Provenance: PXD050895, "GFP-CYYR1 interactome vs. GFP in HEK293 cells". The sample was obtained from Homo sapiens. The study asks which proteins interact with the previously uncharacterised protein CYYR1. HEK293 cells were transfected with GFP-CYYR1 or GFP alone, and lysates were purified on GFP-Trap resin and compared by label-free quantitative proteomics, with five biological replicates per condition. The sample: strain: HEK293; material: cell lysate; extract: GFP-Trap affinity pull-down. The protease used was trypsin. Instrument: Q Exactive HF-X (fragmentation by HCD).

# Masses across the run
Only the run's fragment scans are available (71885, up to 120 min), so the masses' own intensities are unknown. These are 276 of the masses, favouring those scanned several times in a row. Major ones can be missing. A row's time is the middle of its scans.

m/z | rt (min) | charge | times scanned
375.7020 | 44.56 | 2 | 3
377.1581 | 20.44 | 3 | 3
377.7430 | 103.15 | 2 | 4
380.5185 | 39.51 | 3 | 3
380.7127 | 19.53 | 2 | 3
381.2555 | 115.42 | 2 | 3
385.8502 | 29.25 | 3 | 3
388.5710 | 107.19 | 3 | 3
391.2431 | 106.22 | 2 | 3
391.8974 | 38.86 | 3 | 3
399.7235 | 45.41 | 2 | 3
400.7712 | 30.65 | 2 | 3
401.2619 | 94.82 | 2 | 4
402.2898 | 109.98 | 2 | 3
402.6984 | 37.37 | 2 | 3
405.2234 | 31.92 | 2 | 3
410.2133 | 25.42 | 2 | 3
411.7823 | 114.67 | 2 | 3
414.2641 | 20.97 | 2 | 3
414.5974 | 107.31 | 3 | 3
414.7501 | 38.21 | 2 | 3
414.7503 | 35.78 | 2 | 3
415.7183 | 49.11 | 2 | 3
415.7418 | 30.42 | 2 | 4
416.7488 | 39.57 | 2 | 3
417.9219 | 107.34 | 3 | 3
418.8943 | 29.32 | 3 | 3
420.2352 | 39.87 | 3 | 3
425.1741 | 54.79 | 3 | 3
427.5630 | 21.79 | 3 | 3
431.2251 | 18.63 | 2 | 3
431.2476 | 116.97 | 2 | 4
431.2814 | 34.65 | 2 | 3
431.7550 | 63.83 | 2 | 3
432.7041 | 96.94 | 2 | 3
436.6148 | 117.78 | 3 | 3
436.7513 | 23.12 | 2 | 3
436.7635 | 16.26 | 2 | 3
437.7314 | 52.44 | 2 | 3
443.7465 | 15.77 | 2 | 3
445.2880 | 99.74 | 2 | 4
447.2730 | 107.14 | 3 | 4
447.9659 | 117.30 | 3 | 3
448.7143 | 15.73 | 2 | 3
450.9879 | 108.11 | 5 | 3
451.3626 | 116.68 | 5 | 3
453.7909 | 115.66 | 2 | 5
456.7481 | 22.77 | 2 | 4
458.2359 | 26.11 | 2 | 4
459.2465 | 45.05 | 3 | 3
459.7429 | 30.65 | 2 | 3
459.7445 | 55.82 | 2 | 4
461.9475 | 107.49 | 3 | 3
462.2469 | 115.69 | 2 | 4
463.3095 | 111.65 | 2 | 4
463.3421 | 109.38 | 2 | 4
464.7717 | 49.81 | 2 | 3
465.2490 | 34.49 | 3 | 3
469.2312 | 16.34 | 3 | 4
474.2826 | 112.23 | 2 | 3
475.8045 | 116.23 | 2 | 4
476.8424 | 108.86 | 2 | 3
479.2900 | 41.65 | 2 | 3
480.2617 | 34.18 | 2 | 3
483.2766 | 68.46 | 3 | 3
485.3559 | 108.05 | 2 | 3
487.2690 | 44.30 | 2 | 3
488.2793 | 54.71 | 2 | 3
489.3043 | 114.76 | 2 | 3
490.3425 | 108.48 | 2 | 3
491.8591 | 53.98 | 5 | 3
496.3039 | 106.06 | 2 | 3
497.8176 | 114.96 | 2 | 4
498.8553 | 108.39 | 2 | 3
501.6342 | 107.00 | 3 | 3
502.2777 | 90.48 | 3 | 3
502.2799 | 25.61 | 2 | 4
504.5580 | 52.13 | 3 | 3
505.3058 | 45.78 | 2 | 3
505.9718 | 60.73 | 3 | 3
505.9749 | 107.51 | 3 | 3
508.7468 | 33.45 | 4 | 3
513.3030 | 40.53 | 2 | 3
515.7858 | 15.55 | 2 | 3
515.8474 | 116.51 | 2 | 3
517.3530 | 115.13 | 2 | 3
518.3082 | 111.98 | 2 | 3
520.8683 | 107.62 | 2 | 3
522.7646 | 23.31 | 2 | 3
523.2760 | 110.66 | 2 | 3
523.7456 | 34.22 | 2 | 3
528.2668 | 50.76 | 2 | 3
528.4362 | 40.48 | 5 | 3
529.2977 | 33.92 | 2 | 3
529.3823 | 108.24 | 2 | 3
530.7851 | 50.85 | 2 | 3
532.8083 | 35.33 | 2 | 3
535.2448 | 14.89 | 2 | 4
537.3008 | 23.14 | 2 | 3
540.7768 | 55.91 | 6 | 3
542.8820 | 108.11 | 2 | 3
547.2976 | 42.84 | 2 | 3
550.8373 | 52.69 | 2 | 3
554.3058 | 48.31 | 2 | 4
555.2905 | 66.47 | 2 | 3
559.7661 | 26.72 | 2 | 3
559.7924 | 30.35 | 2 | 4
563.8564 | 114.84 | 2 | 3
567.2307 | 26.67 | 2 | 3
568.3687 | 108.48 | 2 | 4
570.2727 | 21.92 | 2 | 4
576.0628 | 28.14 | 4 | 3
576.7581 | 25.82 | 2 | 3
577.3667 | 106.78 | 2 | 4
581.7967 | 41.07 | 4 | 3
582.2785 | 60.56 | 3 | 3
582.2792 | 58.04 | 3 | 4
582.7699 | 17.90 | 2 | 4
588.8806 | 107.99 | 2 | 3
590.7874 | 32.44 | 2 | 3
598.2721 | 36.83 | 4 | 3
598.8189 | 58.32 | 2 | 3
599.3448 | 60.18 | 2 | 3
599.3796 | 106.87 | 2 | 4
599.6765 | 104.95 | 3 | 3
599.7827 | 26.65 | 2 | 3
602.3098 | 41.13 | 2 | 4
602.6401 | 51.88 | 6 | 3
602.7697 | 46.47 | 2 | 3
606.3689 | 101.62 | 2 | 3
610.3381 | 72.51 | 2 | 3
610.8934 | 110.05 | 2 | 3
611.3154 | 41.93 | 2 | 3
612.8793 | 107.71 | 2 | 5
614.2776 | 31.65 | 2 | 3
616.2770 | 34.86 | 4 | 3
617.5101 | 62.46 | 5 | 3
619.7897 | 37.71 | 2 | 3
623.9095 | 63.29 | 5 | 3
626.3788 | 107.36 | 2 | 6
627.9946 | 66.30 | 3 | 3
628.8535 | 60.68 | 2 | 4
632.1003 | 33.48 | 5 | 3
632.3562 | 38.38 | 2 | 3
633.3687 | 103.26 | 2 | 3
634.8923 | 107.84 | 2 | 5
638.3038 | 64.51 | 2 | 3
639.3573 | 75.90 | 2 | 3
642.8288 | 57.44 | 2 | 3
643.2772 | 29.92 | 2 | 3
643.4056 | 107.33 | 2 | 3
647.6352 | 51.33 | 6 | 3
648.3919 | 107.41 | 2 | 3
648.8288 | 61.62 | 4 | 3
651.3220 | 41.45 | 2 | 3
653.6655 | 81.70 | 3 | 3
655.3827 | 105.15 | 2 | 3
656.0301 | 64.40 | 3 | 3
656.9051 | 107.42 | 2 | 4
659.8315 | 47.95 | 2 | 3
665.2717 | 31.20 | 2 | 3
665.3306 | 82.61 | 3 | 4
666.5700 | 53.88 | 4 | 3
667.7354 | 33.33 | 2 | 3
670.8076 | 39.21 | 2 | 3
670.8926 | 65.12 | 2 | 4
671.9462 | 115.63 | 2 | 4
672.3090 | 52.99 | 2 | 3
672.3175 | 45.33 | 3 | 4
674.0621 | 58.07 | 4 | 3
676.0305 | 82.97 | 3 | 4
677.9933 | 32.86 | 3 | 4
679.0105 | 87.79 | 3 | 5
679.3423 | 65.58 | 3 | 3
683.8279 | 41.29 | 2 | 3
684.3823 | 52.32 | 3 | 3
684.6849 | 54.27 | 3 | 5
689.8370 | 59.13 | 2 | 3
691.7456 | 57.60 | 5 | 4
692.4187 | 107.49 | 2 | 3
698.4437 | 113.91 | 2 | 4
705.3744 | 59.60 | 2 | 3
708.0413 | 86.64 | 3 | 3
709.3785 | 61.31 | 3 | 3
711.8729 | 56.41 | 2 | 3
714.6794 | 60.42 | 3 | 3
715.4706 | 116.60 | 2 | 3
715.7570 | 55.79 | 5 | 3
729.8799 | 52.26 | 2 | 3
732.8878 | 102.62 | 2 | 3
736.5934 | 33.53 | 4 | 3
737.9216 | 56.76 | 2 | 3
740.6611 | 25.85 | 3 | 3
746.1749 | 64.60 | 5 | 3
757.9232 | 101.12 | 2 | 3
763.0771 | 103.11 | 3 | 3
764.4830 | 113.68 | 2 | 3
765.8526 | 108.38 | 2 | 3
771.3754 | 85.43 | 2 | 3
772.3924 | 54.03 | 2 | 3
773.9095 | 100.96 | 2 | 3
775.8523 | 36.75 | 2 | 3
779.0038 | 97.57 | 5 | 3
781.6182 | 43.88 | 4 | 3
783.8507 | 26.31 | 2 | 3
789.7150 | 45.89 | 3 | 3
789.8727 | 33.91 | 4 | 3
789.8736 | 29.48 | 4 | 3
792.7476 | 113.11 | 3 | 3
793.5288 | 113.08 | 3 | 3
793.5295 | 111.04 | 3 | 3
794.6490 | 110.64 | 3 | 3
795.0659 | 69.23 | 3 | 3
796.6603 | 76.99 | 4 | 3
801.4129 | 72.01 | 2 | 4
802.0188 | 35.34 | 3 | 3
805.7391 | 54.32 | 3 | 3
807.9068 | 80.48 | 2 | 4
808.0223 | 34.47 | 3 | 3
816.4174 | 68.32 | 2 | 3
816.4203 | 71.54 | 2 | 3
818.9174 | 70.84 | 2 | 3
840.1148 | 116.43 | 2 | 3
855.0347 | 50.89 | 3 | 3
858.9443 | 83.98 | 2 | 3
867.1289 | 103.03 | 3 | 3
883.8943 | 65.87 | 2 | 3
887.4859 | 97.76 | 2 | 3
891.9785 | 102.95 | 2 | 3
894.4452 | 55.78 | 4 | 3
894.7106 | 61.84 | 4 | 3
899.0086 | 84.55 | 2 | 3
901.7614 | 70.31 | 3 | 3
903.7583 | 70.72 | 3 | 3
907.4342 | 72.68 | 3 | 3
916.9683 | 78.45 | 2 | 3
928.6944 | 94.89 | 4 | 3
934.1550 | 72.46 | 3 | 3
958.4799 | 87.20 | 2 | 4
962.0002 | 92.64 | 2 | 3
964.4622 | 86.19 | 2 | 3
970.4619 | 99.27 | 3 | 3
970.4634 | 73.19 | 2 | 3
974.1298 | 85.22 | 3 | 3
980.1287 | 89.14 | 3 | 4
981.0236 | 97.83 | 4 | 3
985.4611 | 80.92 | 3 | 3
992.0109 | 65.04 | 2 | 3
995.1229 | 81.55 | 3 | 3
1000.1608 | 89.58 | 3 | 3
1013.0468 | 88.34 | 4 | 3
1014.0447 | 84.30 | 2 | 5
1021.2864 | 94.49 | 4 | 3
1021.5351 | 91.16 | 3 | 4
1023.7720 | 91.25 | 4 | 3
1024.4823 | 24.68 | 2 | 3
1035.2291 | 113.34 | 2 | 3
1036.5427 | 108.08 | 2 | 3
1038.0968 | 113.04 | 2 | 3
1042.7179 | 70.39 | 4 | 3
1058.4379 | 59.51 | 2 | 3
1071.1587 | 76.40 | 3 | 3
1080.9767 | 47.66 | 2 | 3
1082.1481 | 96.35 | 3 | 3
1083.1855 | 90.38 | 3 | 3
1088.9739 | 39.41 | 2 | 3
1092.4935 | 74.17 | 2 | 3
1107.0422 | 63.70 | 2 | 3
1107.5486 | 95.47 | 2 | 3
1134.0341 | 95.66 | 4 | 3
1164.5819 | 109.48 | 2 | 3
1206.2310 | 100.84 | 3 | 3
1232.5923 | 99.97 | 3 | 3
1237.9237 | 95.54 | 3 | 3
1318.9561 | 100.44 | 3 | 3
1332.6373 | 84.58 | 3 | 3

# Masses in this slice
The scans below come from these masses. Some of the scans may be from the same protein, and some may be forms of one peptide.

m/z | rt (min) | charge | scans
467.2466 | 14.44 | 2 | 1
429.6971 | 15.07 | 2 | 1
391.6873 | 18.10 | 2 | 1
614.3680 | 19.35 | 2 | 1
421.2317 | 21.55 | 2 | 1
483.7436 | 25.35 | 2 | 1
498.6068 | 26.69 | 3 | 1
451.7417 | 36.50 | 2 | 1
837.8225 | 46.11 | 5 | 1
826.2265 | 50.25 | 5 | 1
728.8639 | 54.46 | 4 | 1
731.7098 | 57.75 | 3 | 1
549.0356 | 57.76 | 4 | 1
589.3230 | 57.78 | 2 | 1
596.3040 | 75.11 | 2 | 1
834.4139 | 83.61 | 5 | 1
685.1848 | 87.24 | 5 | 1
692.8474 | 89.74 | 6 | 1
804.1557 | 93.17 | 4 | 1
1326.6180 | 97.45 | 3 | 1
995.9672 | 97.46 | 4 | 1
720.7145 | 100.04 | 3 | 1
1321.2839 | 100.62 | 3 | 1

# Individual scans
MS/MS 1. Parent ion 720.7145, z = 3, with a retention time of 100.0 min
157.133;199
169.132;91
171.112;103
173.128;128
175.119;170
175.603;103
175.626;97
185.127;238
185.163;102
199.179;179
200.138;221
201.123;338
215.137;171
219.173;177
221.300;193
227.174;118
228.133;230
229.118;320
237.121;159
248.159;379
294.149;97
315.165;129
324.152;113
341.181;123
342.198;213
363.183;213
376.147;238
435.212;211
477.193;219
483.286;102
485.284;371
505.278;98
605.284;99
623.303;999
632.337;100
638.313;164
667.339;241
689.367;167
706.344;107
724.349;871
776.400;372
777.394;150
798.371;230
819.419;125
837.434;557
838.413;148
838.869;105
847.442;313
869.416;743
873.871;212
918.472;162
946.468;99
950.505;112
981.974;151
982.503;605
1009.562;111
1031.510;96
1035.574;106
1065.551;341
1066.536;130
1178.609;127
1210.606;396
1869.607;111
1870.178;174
Peak identities:
y2 248.159
y3 363.183
y5 623.303
y6 724.349
y7 837.434
y8 950.505
y9 1065.551
y10 1178.609
b5 667.339
b6 798.371
b7 869.416
b7++ 435.212
b8 982.503
b10 1210.606
y5-H2O 605.284
y6-H2O 706.344
y7-H2O 819.419
internal AI-CO 157.133
internal AI 185.127
internal II-CO 199.179
internal EV-CO 201.123
internal LT 215.137
internal II 227.174
internal EV 229.118
internal IID 342.198
internal PYD 376.147
internal TPYD 477.193
Call: KEVYFMAIIDILTPYDTK
Confidence: very strong

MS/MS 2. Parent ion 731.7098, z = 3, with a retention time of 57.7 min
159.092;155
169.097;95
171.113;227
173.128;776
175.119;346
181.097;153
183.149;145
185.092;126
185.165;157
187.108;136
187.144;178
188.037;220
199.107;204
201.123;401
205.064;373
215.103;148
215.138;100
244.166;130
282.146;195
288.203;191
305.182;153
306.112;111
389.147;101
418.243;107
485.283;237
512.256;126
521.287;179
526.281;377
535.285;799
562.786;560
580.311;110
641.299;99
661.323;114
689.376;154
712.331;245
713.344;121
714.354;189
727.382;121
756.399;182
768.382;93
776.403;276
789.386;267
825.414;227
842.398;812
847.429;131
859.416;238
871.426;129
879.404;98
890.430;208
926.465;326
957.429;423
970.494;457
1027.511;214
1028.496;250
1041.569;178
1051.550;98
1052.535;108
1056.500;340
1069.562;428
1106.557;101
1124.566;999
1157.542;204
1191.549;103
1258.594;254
Peak identities:
y4 512.256
y5 641.299
y6 712.331
y7 825.414
y8 926.465
y9 1027.511
y10 1124.566
y10++ 562.786
b2 215.103
b8 842.398
b9 970.494
b10 1069.562
b10++ 535.285
y10-H2O 1106.557
b10-H2O 1051.550
b10-NH3 1052.535
b10-H2O++ 526.281
a2 187.108
a10 1041.569
internal PT-CO 171.113
internal PT-H2O 181.097
internal TL-CO 187.144
internal PT 199.107
internal TL 215.138
Call: VDAERDGVKVPTTLAEYCVK
Confidence: very strong

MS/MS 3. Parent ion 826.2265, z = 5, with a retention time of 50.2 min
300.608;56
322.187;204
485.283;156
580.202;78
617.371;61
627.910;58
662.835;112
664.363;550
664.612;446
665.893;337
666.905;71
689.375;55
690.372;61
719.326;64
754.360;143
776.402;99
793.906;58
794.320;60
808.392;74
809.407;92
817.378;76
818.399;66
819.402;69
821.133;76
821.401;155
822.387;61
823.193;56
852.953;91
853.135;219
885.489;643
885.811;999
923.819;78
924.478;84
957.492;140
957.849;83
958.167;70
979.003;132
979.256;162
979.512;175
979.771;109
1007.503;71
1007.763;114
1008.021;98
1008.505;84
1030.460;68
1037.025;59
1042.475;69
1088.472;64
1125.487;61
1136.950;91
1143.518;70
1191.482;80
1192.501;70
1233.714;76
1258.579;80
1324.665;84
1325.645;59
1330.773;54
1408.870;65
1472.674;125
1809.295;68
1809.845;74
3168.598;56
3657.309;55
Peak identities:
y12 1233.714
y12++ 617.371
y13 1330.773
y13++ 665.893
y24+++ 853.135
y25+++ 885.489
y26+++ 923.819
y27+++ 957.492
b7 719.326
b10 1042.475
b11 1143.518
b14 1472.674
b11-H2O 1125.487
Call: VDSDSSKPPETLTDPPGVCQEKVEEKPPPAPSIATKPVR as its M+1 isotope
Confidence: weak

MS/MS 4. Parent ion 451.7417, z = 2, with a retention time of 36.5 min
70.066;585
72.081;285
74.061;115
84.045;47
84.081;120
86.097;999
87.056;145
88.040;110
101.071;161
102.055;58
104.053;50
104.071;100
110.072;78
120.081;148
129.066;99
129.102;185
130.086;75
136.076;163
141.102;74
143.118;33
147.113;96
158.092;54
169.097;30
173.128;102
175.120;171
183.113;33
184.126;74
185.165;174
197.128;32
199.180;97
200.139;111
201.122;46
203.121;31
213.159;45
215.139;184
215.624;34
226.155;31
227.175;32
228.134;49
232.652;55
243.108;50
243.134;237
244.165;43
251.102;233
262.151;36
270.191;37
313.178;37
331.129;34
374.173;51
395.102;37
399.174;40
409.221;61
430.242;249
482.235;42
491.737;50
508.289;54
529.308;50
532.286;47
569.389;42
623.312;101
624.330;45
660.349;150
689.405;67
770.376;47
Peak identities:
y1 175.120
y2 262.151
y4 430.242
y4++ 215.624
y5 529.308
y6 660.349
b2 243.134
b3 374.173
y1-NH3 158.092
a2 215.139
internal PA-CO 141.102
internal PA 169.097
internal VP 197.128
imm. P 70.066
imm. V 72.081
imm. E-H2O 84.045
imm. L/I 86.097
imm. E 102.055
imm. M 104.053
Call: LEMVPASR
Confidence: very strong

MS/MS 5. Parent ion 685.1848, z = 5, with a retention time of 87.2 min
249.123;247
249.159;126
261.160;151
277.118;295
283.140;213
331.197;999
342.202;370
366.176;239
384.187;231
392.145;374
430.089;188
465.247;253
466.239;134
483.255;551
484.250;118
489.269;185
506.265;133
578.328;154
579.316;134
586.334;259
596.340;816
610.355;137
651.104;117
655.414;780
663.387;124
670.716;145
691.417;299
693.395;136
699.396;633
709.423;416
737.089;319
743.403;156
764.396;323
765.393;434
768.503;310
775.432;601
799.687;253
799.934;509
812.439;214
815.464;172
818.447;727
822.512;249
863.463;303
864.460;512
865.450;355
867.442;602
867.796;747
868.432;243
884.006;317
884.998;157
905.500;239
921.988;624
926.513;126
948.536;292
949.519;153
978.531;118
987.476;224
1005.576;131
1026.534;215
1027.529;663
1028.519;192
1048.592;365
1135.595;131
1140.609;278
Peak identities:
y3 331.197
y6 655.414
y7 768.503
y16++ 884.006
y17++ 948.536
y19++ 1048.592
y19+++ 699.396
y20+++ 737.089
y21+++ 775.432
y22+++ 818.447
b6 610.355
b7 709.423
b8 822.512
b7-H2O 691.417
internal PQG 283.140
internal PQGT 384.187
internal FED 392.145
internal PQGTV 483.255
internal VIFE 489.269
internal PQGTVI 596.340
Call: LLPQGTVIFEDISIEHFEGTVTKVIPKVPSK
Confidence: strong

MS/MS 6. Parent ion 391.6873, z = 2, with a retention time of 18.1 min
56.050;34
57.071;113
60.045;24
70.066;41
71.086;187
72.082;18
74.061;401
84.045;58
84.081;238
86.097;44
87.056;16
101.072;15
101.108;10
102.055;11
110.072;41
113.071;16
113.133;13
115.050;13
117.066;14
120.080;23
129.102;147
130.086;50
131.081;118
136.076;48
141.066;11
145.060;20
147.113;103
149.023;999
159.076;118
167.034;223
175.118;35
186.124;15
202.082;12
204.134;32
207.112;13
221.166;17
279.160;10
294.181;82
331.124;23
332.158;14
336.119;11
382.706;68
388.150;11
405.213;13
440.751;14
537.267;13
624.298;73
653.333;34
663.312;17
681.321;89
Peak identities:
y1 147.113
y2 294.181
y4 537.267
y5 624.298
y6 681.321
b2 159.076
y1-H2O 129.102
y1-NH3 130.086
y3-H2O 405.213
y6-H2O 663.312
y6-H2O++ 332.158
b2-H2O 141.066
a1 74.061
a2 131.081
internal SNE 331.124
imm. S 60.045
imm. E-H2O 84.045
imm. K-NH3 84.081
imm. N 87.056
imm. K 101.108
imm. E 102.055
imm. F 120.080
Call: TGSNEFK
Confidence: very strong

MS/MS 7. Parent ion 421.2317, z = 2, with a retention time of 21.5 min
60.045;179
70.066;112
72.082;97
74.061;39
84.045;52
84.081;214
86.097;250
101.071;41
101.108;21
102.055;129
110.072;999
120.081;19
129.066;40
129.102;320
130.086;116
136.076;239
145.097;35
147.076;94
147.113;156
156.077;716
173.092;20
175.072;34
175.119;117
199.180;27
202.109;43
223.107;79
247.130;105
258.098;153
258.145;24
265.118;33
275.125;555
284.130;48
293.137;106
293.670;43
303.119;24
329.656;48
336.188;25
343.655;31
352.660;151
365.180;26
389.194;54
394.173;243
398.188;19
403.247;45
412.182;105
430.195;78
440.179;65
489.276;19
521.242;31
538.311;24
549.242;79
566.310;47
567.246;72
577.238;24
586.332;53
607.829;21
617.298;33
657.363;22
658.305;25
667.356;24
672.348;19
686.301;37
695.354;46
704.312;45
Peak identities:
y1 147.113
y4 489.276
b5 566.310
b6 695.354
y1-H2O 129.102
y1-NH3 130.086
y2-H2O 258.145
a1 101.108
a5 538.311
a6 667.356
internal SVNE 430.195
imm. S 60.045
imm. V 72.082
imm. E-H2O 84.045
imm. K-NH3 84.081
imm. E 102.055
imm. H 110.072
Call: KHSVNEK
Confidence: moderate

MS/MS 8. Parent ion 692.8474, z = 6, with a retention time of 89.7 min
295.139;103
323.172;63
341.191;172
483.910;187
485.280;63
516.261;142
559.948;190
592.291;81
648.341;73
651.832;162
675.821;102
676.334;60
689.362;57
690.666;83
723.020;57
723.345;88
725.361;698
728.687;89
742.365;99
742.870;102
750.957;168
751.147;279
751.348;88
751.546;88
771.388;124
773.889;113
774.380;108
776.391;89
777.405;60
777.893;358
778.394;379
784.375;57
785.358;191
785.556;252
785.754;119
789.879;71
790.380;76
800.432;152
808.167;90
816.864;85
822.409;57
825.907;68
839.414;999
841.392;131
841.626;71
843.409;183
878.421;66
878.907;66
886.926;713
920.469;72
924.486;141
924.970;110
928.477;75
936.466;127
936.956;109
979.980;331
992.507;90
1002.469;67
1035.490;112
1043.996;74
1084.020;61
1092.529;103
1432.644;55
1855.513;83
Peak identities:
y3 341.191
y6 771.388
y12++ 742.365
y13++ 777.893
y14++ 843.409
y15++ 886.926
y17++ 979.980
y18++ 1043.996
y19++ 1092.529
y19+++ 728.687
b13++ 789.879
b14++ 839.414
b14+++ 559.948
b15+++ 592.291
b16++ 936.466
y15-NH3++ 878.421
y18-NH3++ 1035.490
y19-NH3++ 1084.020
internal PPQ 323.172
y12++ isotope 742.870
y13++ isotope 778.394
b13++ isotope 790.380
Call: DLFDMKPFEDALRVPPPPQSVSMAEQLRGEPWFHGK
Confidence: strong

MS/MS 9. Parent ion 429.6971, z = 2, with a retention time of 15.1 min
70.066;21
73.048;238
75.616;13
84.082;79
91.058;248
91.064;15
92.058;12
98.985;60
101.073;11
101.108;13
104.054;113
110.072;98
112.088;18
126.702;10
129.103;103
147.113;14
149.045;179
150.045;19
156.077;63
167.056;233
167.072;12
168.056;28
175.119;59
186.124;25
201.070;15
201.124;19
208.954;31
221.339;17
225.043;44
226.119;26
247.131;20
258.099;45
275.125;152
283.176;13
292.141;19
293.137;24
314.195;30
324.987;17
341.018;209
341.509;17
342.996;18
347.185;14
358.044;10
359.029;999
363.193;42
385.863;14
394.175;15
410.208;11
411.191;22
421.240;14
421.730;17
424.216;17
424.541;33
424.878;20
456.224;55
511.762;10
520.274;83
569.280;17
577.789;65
Peak identities: no assignments
Call: unassigned

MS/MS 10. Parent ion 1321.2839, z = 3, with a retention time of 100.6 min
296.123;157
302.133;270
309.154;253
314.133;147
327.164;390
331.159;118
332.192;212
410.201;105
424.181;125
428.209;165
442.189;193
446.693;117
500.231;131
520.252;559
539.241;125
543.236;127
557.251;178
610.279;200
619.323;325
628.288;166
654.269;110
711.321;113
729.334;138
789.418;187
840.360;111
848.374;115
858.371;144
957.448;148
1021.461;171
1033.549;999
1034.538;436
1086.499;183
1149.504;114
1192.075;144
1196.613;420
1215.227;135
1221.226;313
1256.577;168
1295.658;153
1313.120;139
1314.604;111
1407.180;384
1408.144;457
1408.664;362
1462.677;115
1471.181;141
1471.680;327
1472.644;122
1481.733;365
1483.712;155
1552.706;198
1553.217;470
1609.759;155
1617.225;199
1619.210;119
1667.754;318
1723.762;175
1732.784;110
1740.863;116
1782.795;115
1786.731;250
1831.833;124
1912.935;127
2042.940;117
Peak identities:
y3 332.192
y5 520.252
y6 619.323
y8 789.418
y10 1033.549
y11 1196.613
y12 1295.658
y14 1481.733
y16 1740.863
y18 1912.935
y22++ 1192.075
y23++ 1256.577
y24++ 1313.120
y26++ 1407.180
y27++ 1471.181
y28++ 1552.706
y29++ 1617.225
y30++ 1667.754
b3 302.133
b5 500.231
b6 628.288
b7 729.334
b8 858.371
b9 1021.461
b10 1149.504
y27-NH3++ 1462.677
b6-H2O 610.279
b7-H2O 711.321
b8-H2O 840.360
internal DPT-H2O 296.123
internal PTQ-H2O 309.154
internal DPT 314.133
internal PTQ 327.164
internal TQT 331.159
internal PTQT 428.209
internal DPTQ 442.189
internal PTQTE 557.251
y27++ isotope 1471.680
y28++ isotope 1553.217
Call: SVDPTQTEYQGMIEIVEEGDMKGEVYPFGIVGMANK
Confidence: very strong

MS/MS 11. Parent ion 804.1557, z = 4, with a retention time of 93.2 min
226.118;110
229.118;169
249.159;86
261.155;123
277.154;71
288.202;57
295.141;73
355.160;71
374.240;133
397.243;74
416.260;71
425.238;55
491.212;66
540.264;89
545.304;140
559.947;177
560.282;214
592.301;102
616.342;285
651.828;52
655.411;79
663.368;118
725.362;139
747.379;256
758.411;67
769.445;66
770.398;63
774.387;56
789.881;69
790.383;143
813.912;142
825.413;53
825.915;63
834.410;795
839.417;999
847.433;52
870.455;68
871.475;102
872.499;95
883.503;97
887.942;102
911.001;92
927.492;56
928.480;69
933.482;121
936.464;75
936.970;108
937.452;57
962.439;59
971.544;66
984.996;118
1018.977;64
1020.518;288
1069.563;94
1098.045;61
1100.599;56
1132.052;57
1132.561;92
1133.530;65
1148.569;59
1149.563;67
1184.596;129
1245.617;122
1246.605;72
Compared with scan 8, this peptide measures about 938.45 Da lighter. Recurring here: that scan's b13++, b14++, b14+++, b15+++ and b16++.
Peak identities:
y2 288.202
y3 416.260
y4 545.304
y5 616.342
y6 747.379
y7 834.410
y8 933.482
y9 1020.518
y10 1148.569
y11 1245.617
b2 229.118
b4 491.212
b13++ 789.881
b14++ 839.417
b14+++ 559.947
b15++ 887.942
b15+++ 592.301
b16++ 936.464
b17++ 984.996
b20-H2O++ 1132.052
b20-NH3++ 1132.561
internal PQ 226.118
b14+++ isotope 560.282
b16++ isotope 936.970
y10 isotope 1149.563
Call: DLFDMKPFEDALRVPPPPQSVSMAEQLR
Confidence: very strong

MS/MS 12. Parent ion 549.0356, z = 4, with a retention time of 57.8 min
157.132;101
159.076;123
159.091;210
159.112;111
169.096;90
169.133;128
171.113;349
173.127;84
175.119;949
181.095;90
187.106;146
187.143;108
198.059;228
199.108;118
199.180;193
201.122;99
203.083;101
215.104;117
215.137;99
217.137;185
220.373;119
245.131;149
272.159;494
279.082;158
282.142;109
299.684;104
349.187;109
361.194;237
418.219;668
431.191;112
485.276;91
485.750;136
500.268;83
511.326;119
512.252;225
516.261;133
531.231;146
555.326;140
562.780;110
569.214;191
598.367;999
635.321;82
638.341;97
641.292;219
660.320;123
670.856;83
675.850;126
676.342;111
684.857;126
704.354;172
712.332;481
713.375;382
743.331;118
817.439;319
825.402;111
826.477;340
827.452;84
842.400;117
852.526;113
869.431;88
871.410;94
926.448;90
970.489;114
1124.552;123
The same neutral mass as scan 2, at another charge and at about the same time. Recurring here: that scan's b9, y4, y5, y6, y7, y8, y10 and y10++.
Peak identities:
y3 349.187
y4 512.252
y5 641.292
y6 712.332
y7 825.402
y8 926.448
y10 1124.552
y10++ 562.780
b2 215.104
b7 743.331
b8 842.400
b9 970.489
b9++ 485.750
b13++ 684.857
b13-H2O++ 675.850
b13-NH3++ 676.342
a2 187.106
Call: VDAERDGVKVPTTLAEYCVK
Confidence: very strong

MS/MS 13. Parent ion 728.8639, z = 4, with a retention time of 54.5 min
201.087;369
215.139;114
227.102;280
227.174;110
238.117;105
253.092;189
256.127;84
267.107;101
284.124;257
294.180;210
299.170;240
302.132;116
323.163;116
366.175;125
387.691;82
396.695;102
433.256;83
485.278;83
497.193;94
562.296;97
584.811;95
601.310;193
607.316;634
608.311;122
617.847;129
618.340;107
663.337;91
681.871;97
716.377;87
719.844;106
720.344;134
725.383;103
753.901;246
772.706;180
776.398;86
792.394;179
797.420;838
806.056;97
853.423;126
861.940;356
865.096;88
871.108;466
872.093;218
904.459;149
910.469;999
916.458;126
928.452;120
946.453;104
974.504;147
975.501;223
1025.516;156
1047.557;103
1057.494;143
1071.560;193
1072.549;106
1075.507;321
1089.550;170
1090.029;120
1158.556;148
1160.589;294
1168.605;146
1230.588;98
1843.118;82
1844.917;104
Peak identities:
y2 294.180
y11++ 617.847
y12++ 681.871
y13++ 725.383
y14++ 753.901
y15++ 797.420
y16++ 861.940
y17++ 910.469
y17+++ 607.316
y19++ 1025.516
y20++ 1090.029
y21++ 1158.556
y21+++ 772.706
y24+++ 871.108
y26+++ 928.452
b2 201.087
b3 302.132
y16-NH3++ 853.423
b3-H2O 284.124
b7-H2O 716.377
b9-H2O 946.453
b10-H2O 1075.507
internal EP 227.102
internal HE 267.107
internal VHE 366.175
internal PVVH 433.256
internal HETE 497.193
internal PVVHE 562.296
Call: EATPVVHETEPESGSQPRPAVLSGYFK
Confidence: very strong

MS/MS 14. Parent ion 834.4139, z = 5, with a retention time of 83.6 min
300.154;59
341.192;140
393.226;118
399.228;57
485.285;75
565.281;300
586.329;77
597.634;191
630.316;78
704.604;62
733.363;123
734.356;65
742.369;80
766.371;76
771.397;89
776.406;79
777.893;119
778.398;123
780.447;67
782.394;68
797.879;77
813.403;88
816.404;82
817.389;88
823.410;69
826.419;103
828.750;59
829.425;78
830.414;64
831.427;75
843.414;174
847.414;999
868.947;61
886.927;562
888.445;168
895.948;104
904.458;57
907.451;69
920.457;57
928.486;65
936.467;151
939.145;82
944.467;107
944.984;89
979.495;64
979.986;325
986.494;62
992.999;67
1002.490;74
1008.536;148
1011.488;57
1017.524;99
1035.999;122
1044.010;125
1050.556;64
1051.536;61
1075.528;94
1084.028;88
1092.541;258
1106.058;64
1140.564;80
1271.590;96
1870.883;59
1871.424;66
Against scan 8, this peptide measures about 15.99 Da heavier. Shared peaks include that scan's y6, y12++, y13++, y14++, y15++, y17++, y18++ and y19++. Moved by the same mass, divided by the ion's charge: scan 8's b13++ to 797.879, b14++ to 847.414, b14+++ to 565.281, b15+++ to 597.634, b16++ to 944.467.
Peak identities:
y3 341.192
y6 771.397
y12++ 742.369
y13++ 777.893
y14++ 843.414
y15++ 886.927
y16++ 936.467
y17++ 979.986
y18++ 1044.010
y19++ 1092.541
b13++ 797.879
b14++ 847.414
b14+++ 565.281
b15++ 895.948
b15+++ 597.634
b16++ 944.467
b17++ 992.999
b20+++ 766.371
y12-H2O++ 733.363
y19-NH3++ 1084.028
b16-NH3 1870.883
b20-NH3++ 1140.564
internal DAL 300.154
y13++ isotope 778.398
Call: DLFDM(ox)KPFEDALRVPPPPQSVSMAEQLRGEPWFHGK
Confidence: strong

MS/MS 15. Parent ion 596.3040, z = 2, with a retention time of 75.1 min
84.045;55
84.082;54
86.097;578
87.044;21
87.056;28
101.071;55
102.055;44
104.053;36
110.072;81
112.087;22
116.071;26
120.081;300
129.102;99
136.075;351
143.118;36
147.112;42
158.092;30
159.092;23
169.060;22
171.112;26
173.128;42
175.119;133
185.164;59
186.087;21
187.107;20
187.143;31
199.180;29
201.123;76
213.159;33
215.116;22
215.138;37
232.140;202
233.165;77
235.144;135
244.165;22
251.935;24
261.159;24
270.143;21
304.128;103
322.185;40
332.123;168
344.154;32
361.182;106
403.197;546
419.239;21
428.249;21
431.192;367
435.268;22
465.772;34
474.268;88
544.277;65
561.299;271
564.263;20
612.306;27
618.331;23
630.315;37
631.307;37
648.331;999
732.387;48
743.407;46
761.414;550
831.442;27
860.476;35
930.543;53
Peak identities:
y1 175.119
y2 232.140
y3 361.182
y4 474.268
y5 561.299
y6 648.331
y7 761.414
y8 860.476
b2 169.060
b3 332.123
b4 431.192
b5 544.277
b6 631.307
y1-NH3 158.092
y2-NH3 215.116
y3-NH3 344.154
y6-H2O 630.315
y7-H2O 743.407
a1 84.045
a3 304.128
a4 403.197
internal LS-CO 173.128
internal VL-CO 185.164
internal LS 201.123
internal VL 213.159
imm. L/I 86.097
imm. Q 101.071
imm. E 102.055
imm. R-NH3 112.087
imm. Y 136.075
Call: (pyro)-QGYVLSSIEGR
Confidence: very strong

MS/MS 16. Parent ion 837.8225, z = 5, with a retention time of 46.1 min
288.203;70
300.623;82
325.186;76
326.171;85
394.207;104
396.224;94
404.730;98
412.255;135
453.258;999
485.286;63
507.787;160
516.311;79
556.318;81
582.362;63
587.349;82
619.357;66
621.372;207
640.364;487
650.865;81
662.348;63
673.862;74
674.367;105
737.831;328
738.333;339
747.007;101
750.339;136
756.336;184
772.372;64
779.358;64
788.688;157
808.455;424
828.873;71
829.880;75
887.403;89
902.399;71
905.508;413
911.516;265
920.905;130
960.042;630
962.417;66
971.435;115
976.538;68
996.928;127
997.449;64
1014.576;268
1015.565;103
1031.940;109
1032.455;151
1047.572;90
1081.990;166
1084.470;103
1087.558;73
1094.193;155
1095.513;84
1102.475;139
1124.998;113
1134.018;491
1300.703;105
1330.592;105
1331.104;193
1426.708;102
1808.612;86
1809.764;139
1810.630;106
Peak identities:
y4 412.255
y6 582.362
y8 808.455
y8++ 404.730
y9 905.508
y9++ 453.258
y10 976.538
y11 1047.572
y14 1300.703
y14++ 650.865
y19++ 911.516
y20++ 960.042
y20+++ 640.364
b16++ 920.905
b17++ 971.435
b19++ 1084.470
b20++ 1134.018
b20+++ 756.336
b21+++ 788.688
b24++ 1330.592
b24+++ 887.403
b31+++ 1094.193
y8-NH3++ 396.224
b17-H2O++ 962.417
b20-H2O++ 1124.998
internal PGVA 325.186
internal PEV 326.171
internal PPAQ 394.207
internal PPAQPK 619.357
b24++ isotope 1331.104
Call: DGTGWASKQEQHEEEKTPEVPPAQPKPGVAAPPEVAPAPK
Confidence: strong

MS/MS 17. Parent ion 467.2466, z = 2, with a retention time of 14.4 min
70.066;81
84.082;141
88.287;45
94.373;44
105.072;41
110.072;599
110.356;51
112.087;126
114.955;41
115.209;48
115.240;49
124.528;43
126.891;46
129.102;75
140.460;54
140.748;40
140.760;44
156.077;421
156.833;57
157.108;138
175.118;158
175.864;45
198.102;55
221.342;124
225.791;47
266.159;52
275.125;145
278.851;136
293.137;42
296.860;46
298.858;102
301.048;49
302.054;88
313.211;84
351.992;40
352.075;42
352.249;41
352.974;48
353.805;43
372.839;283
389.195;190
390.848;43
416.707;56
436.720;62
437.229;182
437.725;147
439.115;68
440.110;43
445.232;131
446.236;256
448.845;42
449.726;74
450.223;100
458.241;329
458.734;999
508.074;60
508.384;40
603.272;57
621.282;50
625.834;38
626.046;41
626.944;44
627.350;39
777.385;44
Peak identities:
y1 175.118
y5 621.282
y6 777.385
y6++ 389.195
b2 313.211
y1-H2O 157.108
y5-H2O 603.272
precursor-H2O++ 458.241
precursor-NH3++ 458.734
imm. R-NH3 112.087
Call: RREESTR
Confidence: moderate

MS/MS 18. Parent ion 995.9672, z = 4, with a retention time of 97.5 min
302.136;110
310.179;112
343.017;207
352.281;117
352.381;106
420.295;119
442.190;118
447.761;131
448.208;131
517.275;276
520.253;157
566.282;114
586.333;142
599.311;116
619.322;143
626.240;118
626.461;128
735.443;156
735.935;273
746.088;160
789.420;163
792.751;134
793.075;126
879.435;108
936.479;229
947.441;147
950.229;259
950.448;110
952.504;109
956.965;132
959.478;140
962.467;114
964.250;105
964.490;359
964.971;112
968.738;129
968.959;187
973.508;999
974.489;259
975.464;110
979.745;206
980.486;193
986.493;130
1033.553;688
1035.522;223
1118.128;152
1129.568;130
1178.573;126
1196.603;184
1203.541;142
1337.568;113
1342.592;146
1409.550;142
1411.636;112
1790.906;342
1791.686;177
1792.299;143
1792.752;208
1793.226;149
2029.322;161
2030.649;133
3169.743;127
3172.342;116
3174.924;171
Peak identities:
y5 520.253
y6 619.322
y8 789.420
y9 936.479
y10 1033.553
y10++ 517.275
y11 1196.603
y18++ 964.971
y27+++ 986.493
b3 302.136
b12 1337.568
b28-NH3 3172.342
internal DPTQ 442.190
Call: SVDPTQTEYQGMIEIVEEGDM(ox)KGEVYPFGIVGMANK as its M+3 isotope
Confidence: moderate
Next best: SVDPTQTEYQGM(ox)IEIVEEGDMKGEVYPFGIVGMANK as its M+3 isotope [very weak]
Too few site-determining ions to place the modification firmly.

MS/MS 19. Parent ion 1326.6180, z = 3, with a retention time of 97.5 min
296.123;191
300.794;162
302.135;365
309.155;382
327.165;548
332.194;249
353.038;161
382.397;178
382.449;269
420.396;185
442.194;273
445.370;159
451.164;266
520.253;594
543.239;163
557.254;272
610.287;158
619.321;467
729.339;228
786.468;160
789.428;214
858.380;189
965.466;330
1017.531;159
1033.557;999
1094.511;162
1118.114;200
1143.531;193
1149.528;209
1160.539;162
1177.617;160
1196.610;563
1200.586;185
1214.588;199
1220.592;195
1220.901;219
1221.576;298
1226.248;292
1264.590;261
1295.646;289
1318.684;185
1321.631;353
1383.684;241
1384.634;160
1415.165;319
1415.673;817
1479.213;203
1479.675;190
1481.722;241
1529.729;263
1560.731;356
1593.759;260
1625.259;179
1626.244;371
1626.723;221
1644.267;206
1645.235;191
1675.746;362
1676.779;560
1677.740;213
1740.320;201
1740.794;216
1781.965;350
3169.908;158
Relative to scan 10, the neutral mass is about 16.00 Da heavier. Recurring here: that scan's b10, y3, y5, y6, y8, y10, y11 and y14. Moved by the same mass, divided by the ion's charge: that scan's y23++ to 1264.590, y26++ to 1415.165, y27++ to 1479.213, y28++ to 1560.731, y29++ to 1625.259.
Peak identities:
y3 332.194
y5 520.253
y6 619.321
y8 789.428
y10 1033.557
y11 1196.610
y14 1481.722
y21++ 1143.531
y23++ 1264.590
y26++ 1415.165
y27++ 1479.213
y28++ 1560.731
y29++ 1625.259
y33+++ 1226.248
b3 302.135
b7 729.339
b8 858.380
b10 1149.528
b6-H2O 610.287
b15-NH3 1675.746
internal PTQ-H2O 309.155
internal PTQ 327.165
internal DPTQ 442.194
internal PTQTE 557.254
y26++ isotope 1415.673
Call: SVDPTQTEYQGMIEIVEEGDM(ox)KGEVYPFGIVGMANK
Confidence: strong

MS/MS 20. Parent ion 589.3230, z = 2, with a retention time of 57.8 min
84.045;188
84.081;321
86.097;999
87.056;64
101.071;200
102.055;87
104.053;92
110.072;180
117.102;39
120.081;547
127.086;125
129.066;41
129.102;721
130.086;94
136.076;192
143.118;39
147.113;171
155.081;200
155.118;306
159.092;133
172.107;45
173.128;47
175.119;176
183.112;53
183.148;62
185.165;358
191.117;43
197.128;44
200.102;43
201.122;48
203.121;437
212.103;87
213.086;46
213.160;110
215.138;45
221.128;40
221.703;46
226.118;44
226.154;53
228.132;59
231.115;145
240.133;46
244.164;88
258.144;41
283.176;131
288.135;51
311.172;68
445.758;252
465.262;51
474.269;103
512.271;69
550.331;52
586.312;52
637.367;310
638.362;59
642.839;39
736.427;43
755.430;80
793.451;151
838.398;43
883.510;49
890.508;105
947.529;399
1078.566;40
Peak identities:
y1 175.119
y4 550.331
y5 637.367
y6 736.427
y7 793.451
y8 890.508
y8++ 445.758
y9 947.529
y9++ 474.269
y10 1078.566
b2 231.115
b3 288.135
y9-H2O++ 465.262
a2 203.121
internal GPG 212.103
internal GPGV 311.172
imm. L/I 86.097
imm. M 104.053
imm. Y 136.076
Call: VMGPGVSYLVR
Confidence: very strong

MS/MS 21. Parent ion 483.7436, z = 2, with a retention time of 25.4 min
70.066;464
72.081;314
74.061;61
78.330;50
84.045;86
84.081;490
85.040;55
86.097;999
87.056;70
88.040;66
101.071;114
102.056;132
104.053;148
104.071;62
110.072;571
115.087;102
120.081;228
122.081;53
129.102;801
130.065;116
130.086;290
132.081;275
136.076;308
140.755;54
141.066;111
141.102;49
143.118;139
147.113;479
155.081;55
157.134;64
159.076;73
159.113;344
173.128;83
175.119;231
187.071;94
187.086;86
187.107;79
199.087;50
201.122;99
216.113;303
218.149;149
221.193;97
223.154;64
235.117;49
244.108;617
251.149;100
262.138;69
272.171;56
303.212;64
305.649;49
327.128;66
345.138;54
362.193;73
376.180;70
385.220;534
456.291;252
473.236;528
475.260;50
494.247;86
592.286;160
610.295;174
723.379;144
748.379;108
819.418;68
Peak identities:
y1 147.113
y2 262.138
y3 376.180
y4 473.236
y5 610.295
y5++ 305.649
y6 723.379
y6++ 362.193
b2 244.108
b4 494.247
y1-H2O 129.102
y1-NH3 130.086
y5-H2O 592.286
a2 216.113
internal LH-CO 223.154
internal HP 235.117
internal LH 251.149
internal PND 327.128
imm. P 70.066
imm. K-NH3 84.081
imm. L/I 86.097
imm. N 87.056
imm. D 88.040
imm. H 110.072
Call: GWLHPNDK
Confidence: very strong

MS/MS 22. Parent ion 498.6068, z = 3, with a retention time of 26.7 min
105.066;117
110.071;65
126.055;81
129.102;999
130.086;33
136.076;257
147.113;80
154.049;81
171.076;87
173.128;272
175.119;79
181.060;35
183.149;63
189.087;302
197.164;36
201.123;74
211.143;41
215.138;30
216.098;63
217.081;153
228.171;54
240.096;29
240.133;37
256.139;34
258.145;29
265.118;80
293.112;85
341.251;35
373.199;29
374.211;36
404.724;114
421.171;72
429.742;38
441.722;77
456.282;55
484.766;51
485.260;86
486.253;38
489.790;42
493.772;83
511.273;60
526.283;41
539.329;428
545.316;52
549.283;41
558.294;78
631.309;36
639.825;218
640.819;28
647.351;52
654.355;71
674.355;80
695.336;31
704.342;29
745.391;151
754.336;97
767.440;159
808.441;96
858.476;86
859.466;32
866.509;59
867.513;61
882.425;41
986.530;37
Peak identities:
y1 175.119
y3 374.211
y4 511.273
y4++ 256.139
y7 808.441
y7++ 404.724
y9++ 526.283
y11++ 647.351
b2 201.123
a2 173.128
imm. H 110.071
Call: SILEKDPSIHQAR
Confidence: very strong
Apparently also in the isolation window: KVIDPVAPR (2+, m/z 497.81): b2 228.171, b3 341.251, b4 456.282, y5 539.329, y6 654.355, y7 767.440, y8 866.509

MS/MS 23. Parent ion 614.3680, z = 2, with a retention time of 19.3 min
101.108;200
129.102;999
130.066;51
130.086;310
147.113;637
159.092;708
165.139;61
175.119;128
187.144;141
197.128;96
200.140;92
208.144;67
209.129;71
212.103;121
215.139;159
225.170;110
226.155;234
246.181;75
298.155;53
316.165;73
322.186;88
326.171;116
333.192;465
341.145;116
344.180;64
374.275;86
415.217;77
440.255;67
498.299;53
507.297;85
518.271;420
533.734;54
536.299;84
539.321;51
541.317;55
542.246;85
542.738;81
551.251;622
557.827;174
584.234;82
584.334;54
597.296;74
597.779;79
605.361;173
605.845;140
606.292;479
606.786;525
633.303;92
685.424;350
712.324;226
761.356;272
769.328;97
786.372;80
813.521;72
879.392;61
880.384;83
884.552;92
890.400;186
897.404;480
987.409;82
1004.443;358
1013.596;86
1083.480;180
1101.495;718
Peak identities:
y1 147.113
y2 246.181
y3 374.275
y6 685.424
y7 813.521
y8 884.552
y9 1013.596
y9++ 507.297
y10++ 557.827
b2 215.139
b3 344.180
b4 415.217
b10++ 541.317
y1-H2O 129.102
y1-NH3 130.086
y9-H2O++ 498.299
b2-H2O 197.128
b3-H2O 326.171
a2 187.144
precursor-H2O++ 605.361
precursor-NH3++ 605.845
internal PVDKV 539.321
imm. K 101.108
Call: LTEAKPVDKVK
Confidence: very strong
Apparently also in the isolation window: KPNEGADGQWK (2+, m/z 615.30): b2 226.155, y2 333.192, y4 518.271, b6 597.296, b7 712.324, y7 761.356, y8 890.400, b9 897.404, y9 1004.443, b10 1083.480, y10 1101.495

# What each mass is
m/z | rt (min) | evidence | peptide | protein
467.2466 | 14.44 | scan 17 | RREESTR (uncertain) | TTC1, if the peptide is right
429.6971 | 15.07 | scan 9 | unknown | -
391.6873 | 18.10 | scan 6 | TGSNEFK | BUB3
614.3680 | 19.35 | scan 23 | LTEAKPVDKVK | MRPL12
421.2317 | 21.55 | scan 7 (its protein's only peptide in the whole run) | KHSVNEK (uncertain) | FAM111A, if the peptide is right (rests on one peptide)
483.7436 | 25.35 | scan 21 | GWLHPNDK | SHC1
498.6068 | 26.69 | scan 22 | SILEKDPSIHQAR | TTC1
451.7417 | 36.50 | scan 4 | LEMVPASR | ASPSCR1
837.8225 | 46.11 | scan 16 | DGTGWASKQEQHEEEKTPEVPPAQPKPGVAAPPEVAPAPK | PRRC2C
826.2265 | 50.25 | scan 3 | VDSDSSKPPETLTDPPGVCQEKVEEKPPPAPSIATKPVR as its M+1 isotope (uncertain) | PRRC2C, if the peptide is right
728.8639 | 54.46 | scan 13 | EATPVVHETEPESGSQPRPAVLSGYFK | PRRC2C
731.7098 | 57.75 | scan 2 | VDAERDGVKVPTTLAEYCVK | CDC34
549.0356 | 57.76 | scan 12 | VDAERDGVKVPTTLAEYCVK | CDC34
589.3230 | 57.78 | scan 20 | VMGPGVSYLVR | SHC1
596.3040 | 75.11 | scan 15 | (pyro)-QGYVLSSIEGR | BUB3
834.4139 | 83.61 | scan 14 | DLFDM(ox)KPFEDALRVPPPPQSVSMAEQLRGEPWFHGK | SHC1
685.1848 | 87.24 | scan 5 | LLPQGTVIFEDISIEHFEGTVTKVIPKVPSK | CSDE1
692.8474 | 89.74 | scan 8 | DLFDMKPFEDALRVPPPPQSVSMAEQLRGEPWFHGK | SHC1
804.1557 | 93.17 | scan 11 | DLFDMKPFEDALRVPPPPQSVSMAEQLR | SHC1
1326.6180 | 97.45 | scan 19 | SVDPTQTEYQGMIEIVEEGDM(ox)KGEVYPFGIVGMANK | CSDE1
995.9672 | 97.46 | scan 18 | SVDPTQTEYQGMIEIVEEGDM(ox)KGEVYPFGIVGMANK as its M+3 isotope (site uncertain) | CSDE1
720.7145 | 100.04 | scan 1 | KEVYFMAIIDILTPYDTK | PIP4K2B
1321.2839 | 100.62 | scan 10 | SVDPTQTEYQGMIEIVEEGDMKGEVYPFGIVGMANK | CSDE1

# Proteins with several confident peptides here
- Scans 5, 10, 18 and 19: 2 peptides of Cold shock domain-containing protein E1 (CSDE1, O75534). These scans cover residues 247-277 and 607-642 of its 798 residues.
- Scans 6 and 15: 2 peptides of Mitotic checkpoint protein BUB3 (BUB3, O43684). These scans cover residues 2-8 and 192-202 of its 328 residues.
- Scans 8, 11, 14, 20 and 21: 4 peptides of SHC-transforming protein 1 (SHC1, P29353). These scans cover residues 147-165 and 457-492 of its 583 residues.
- Scans 13 and 16: 2 peptides of Protein PRRC2C (PRRC2C, Q9Y520). These scans cover residues 80-119 and 639-665 of its 2896 residues. Scan 3 may belong here too.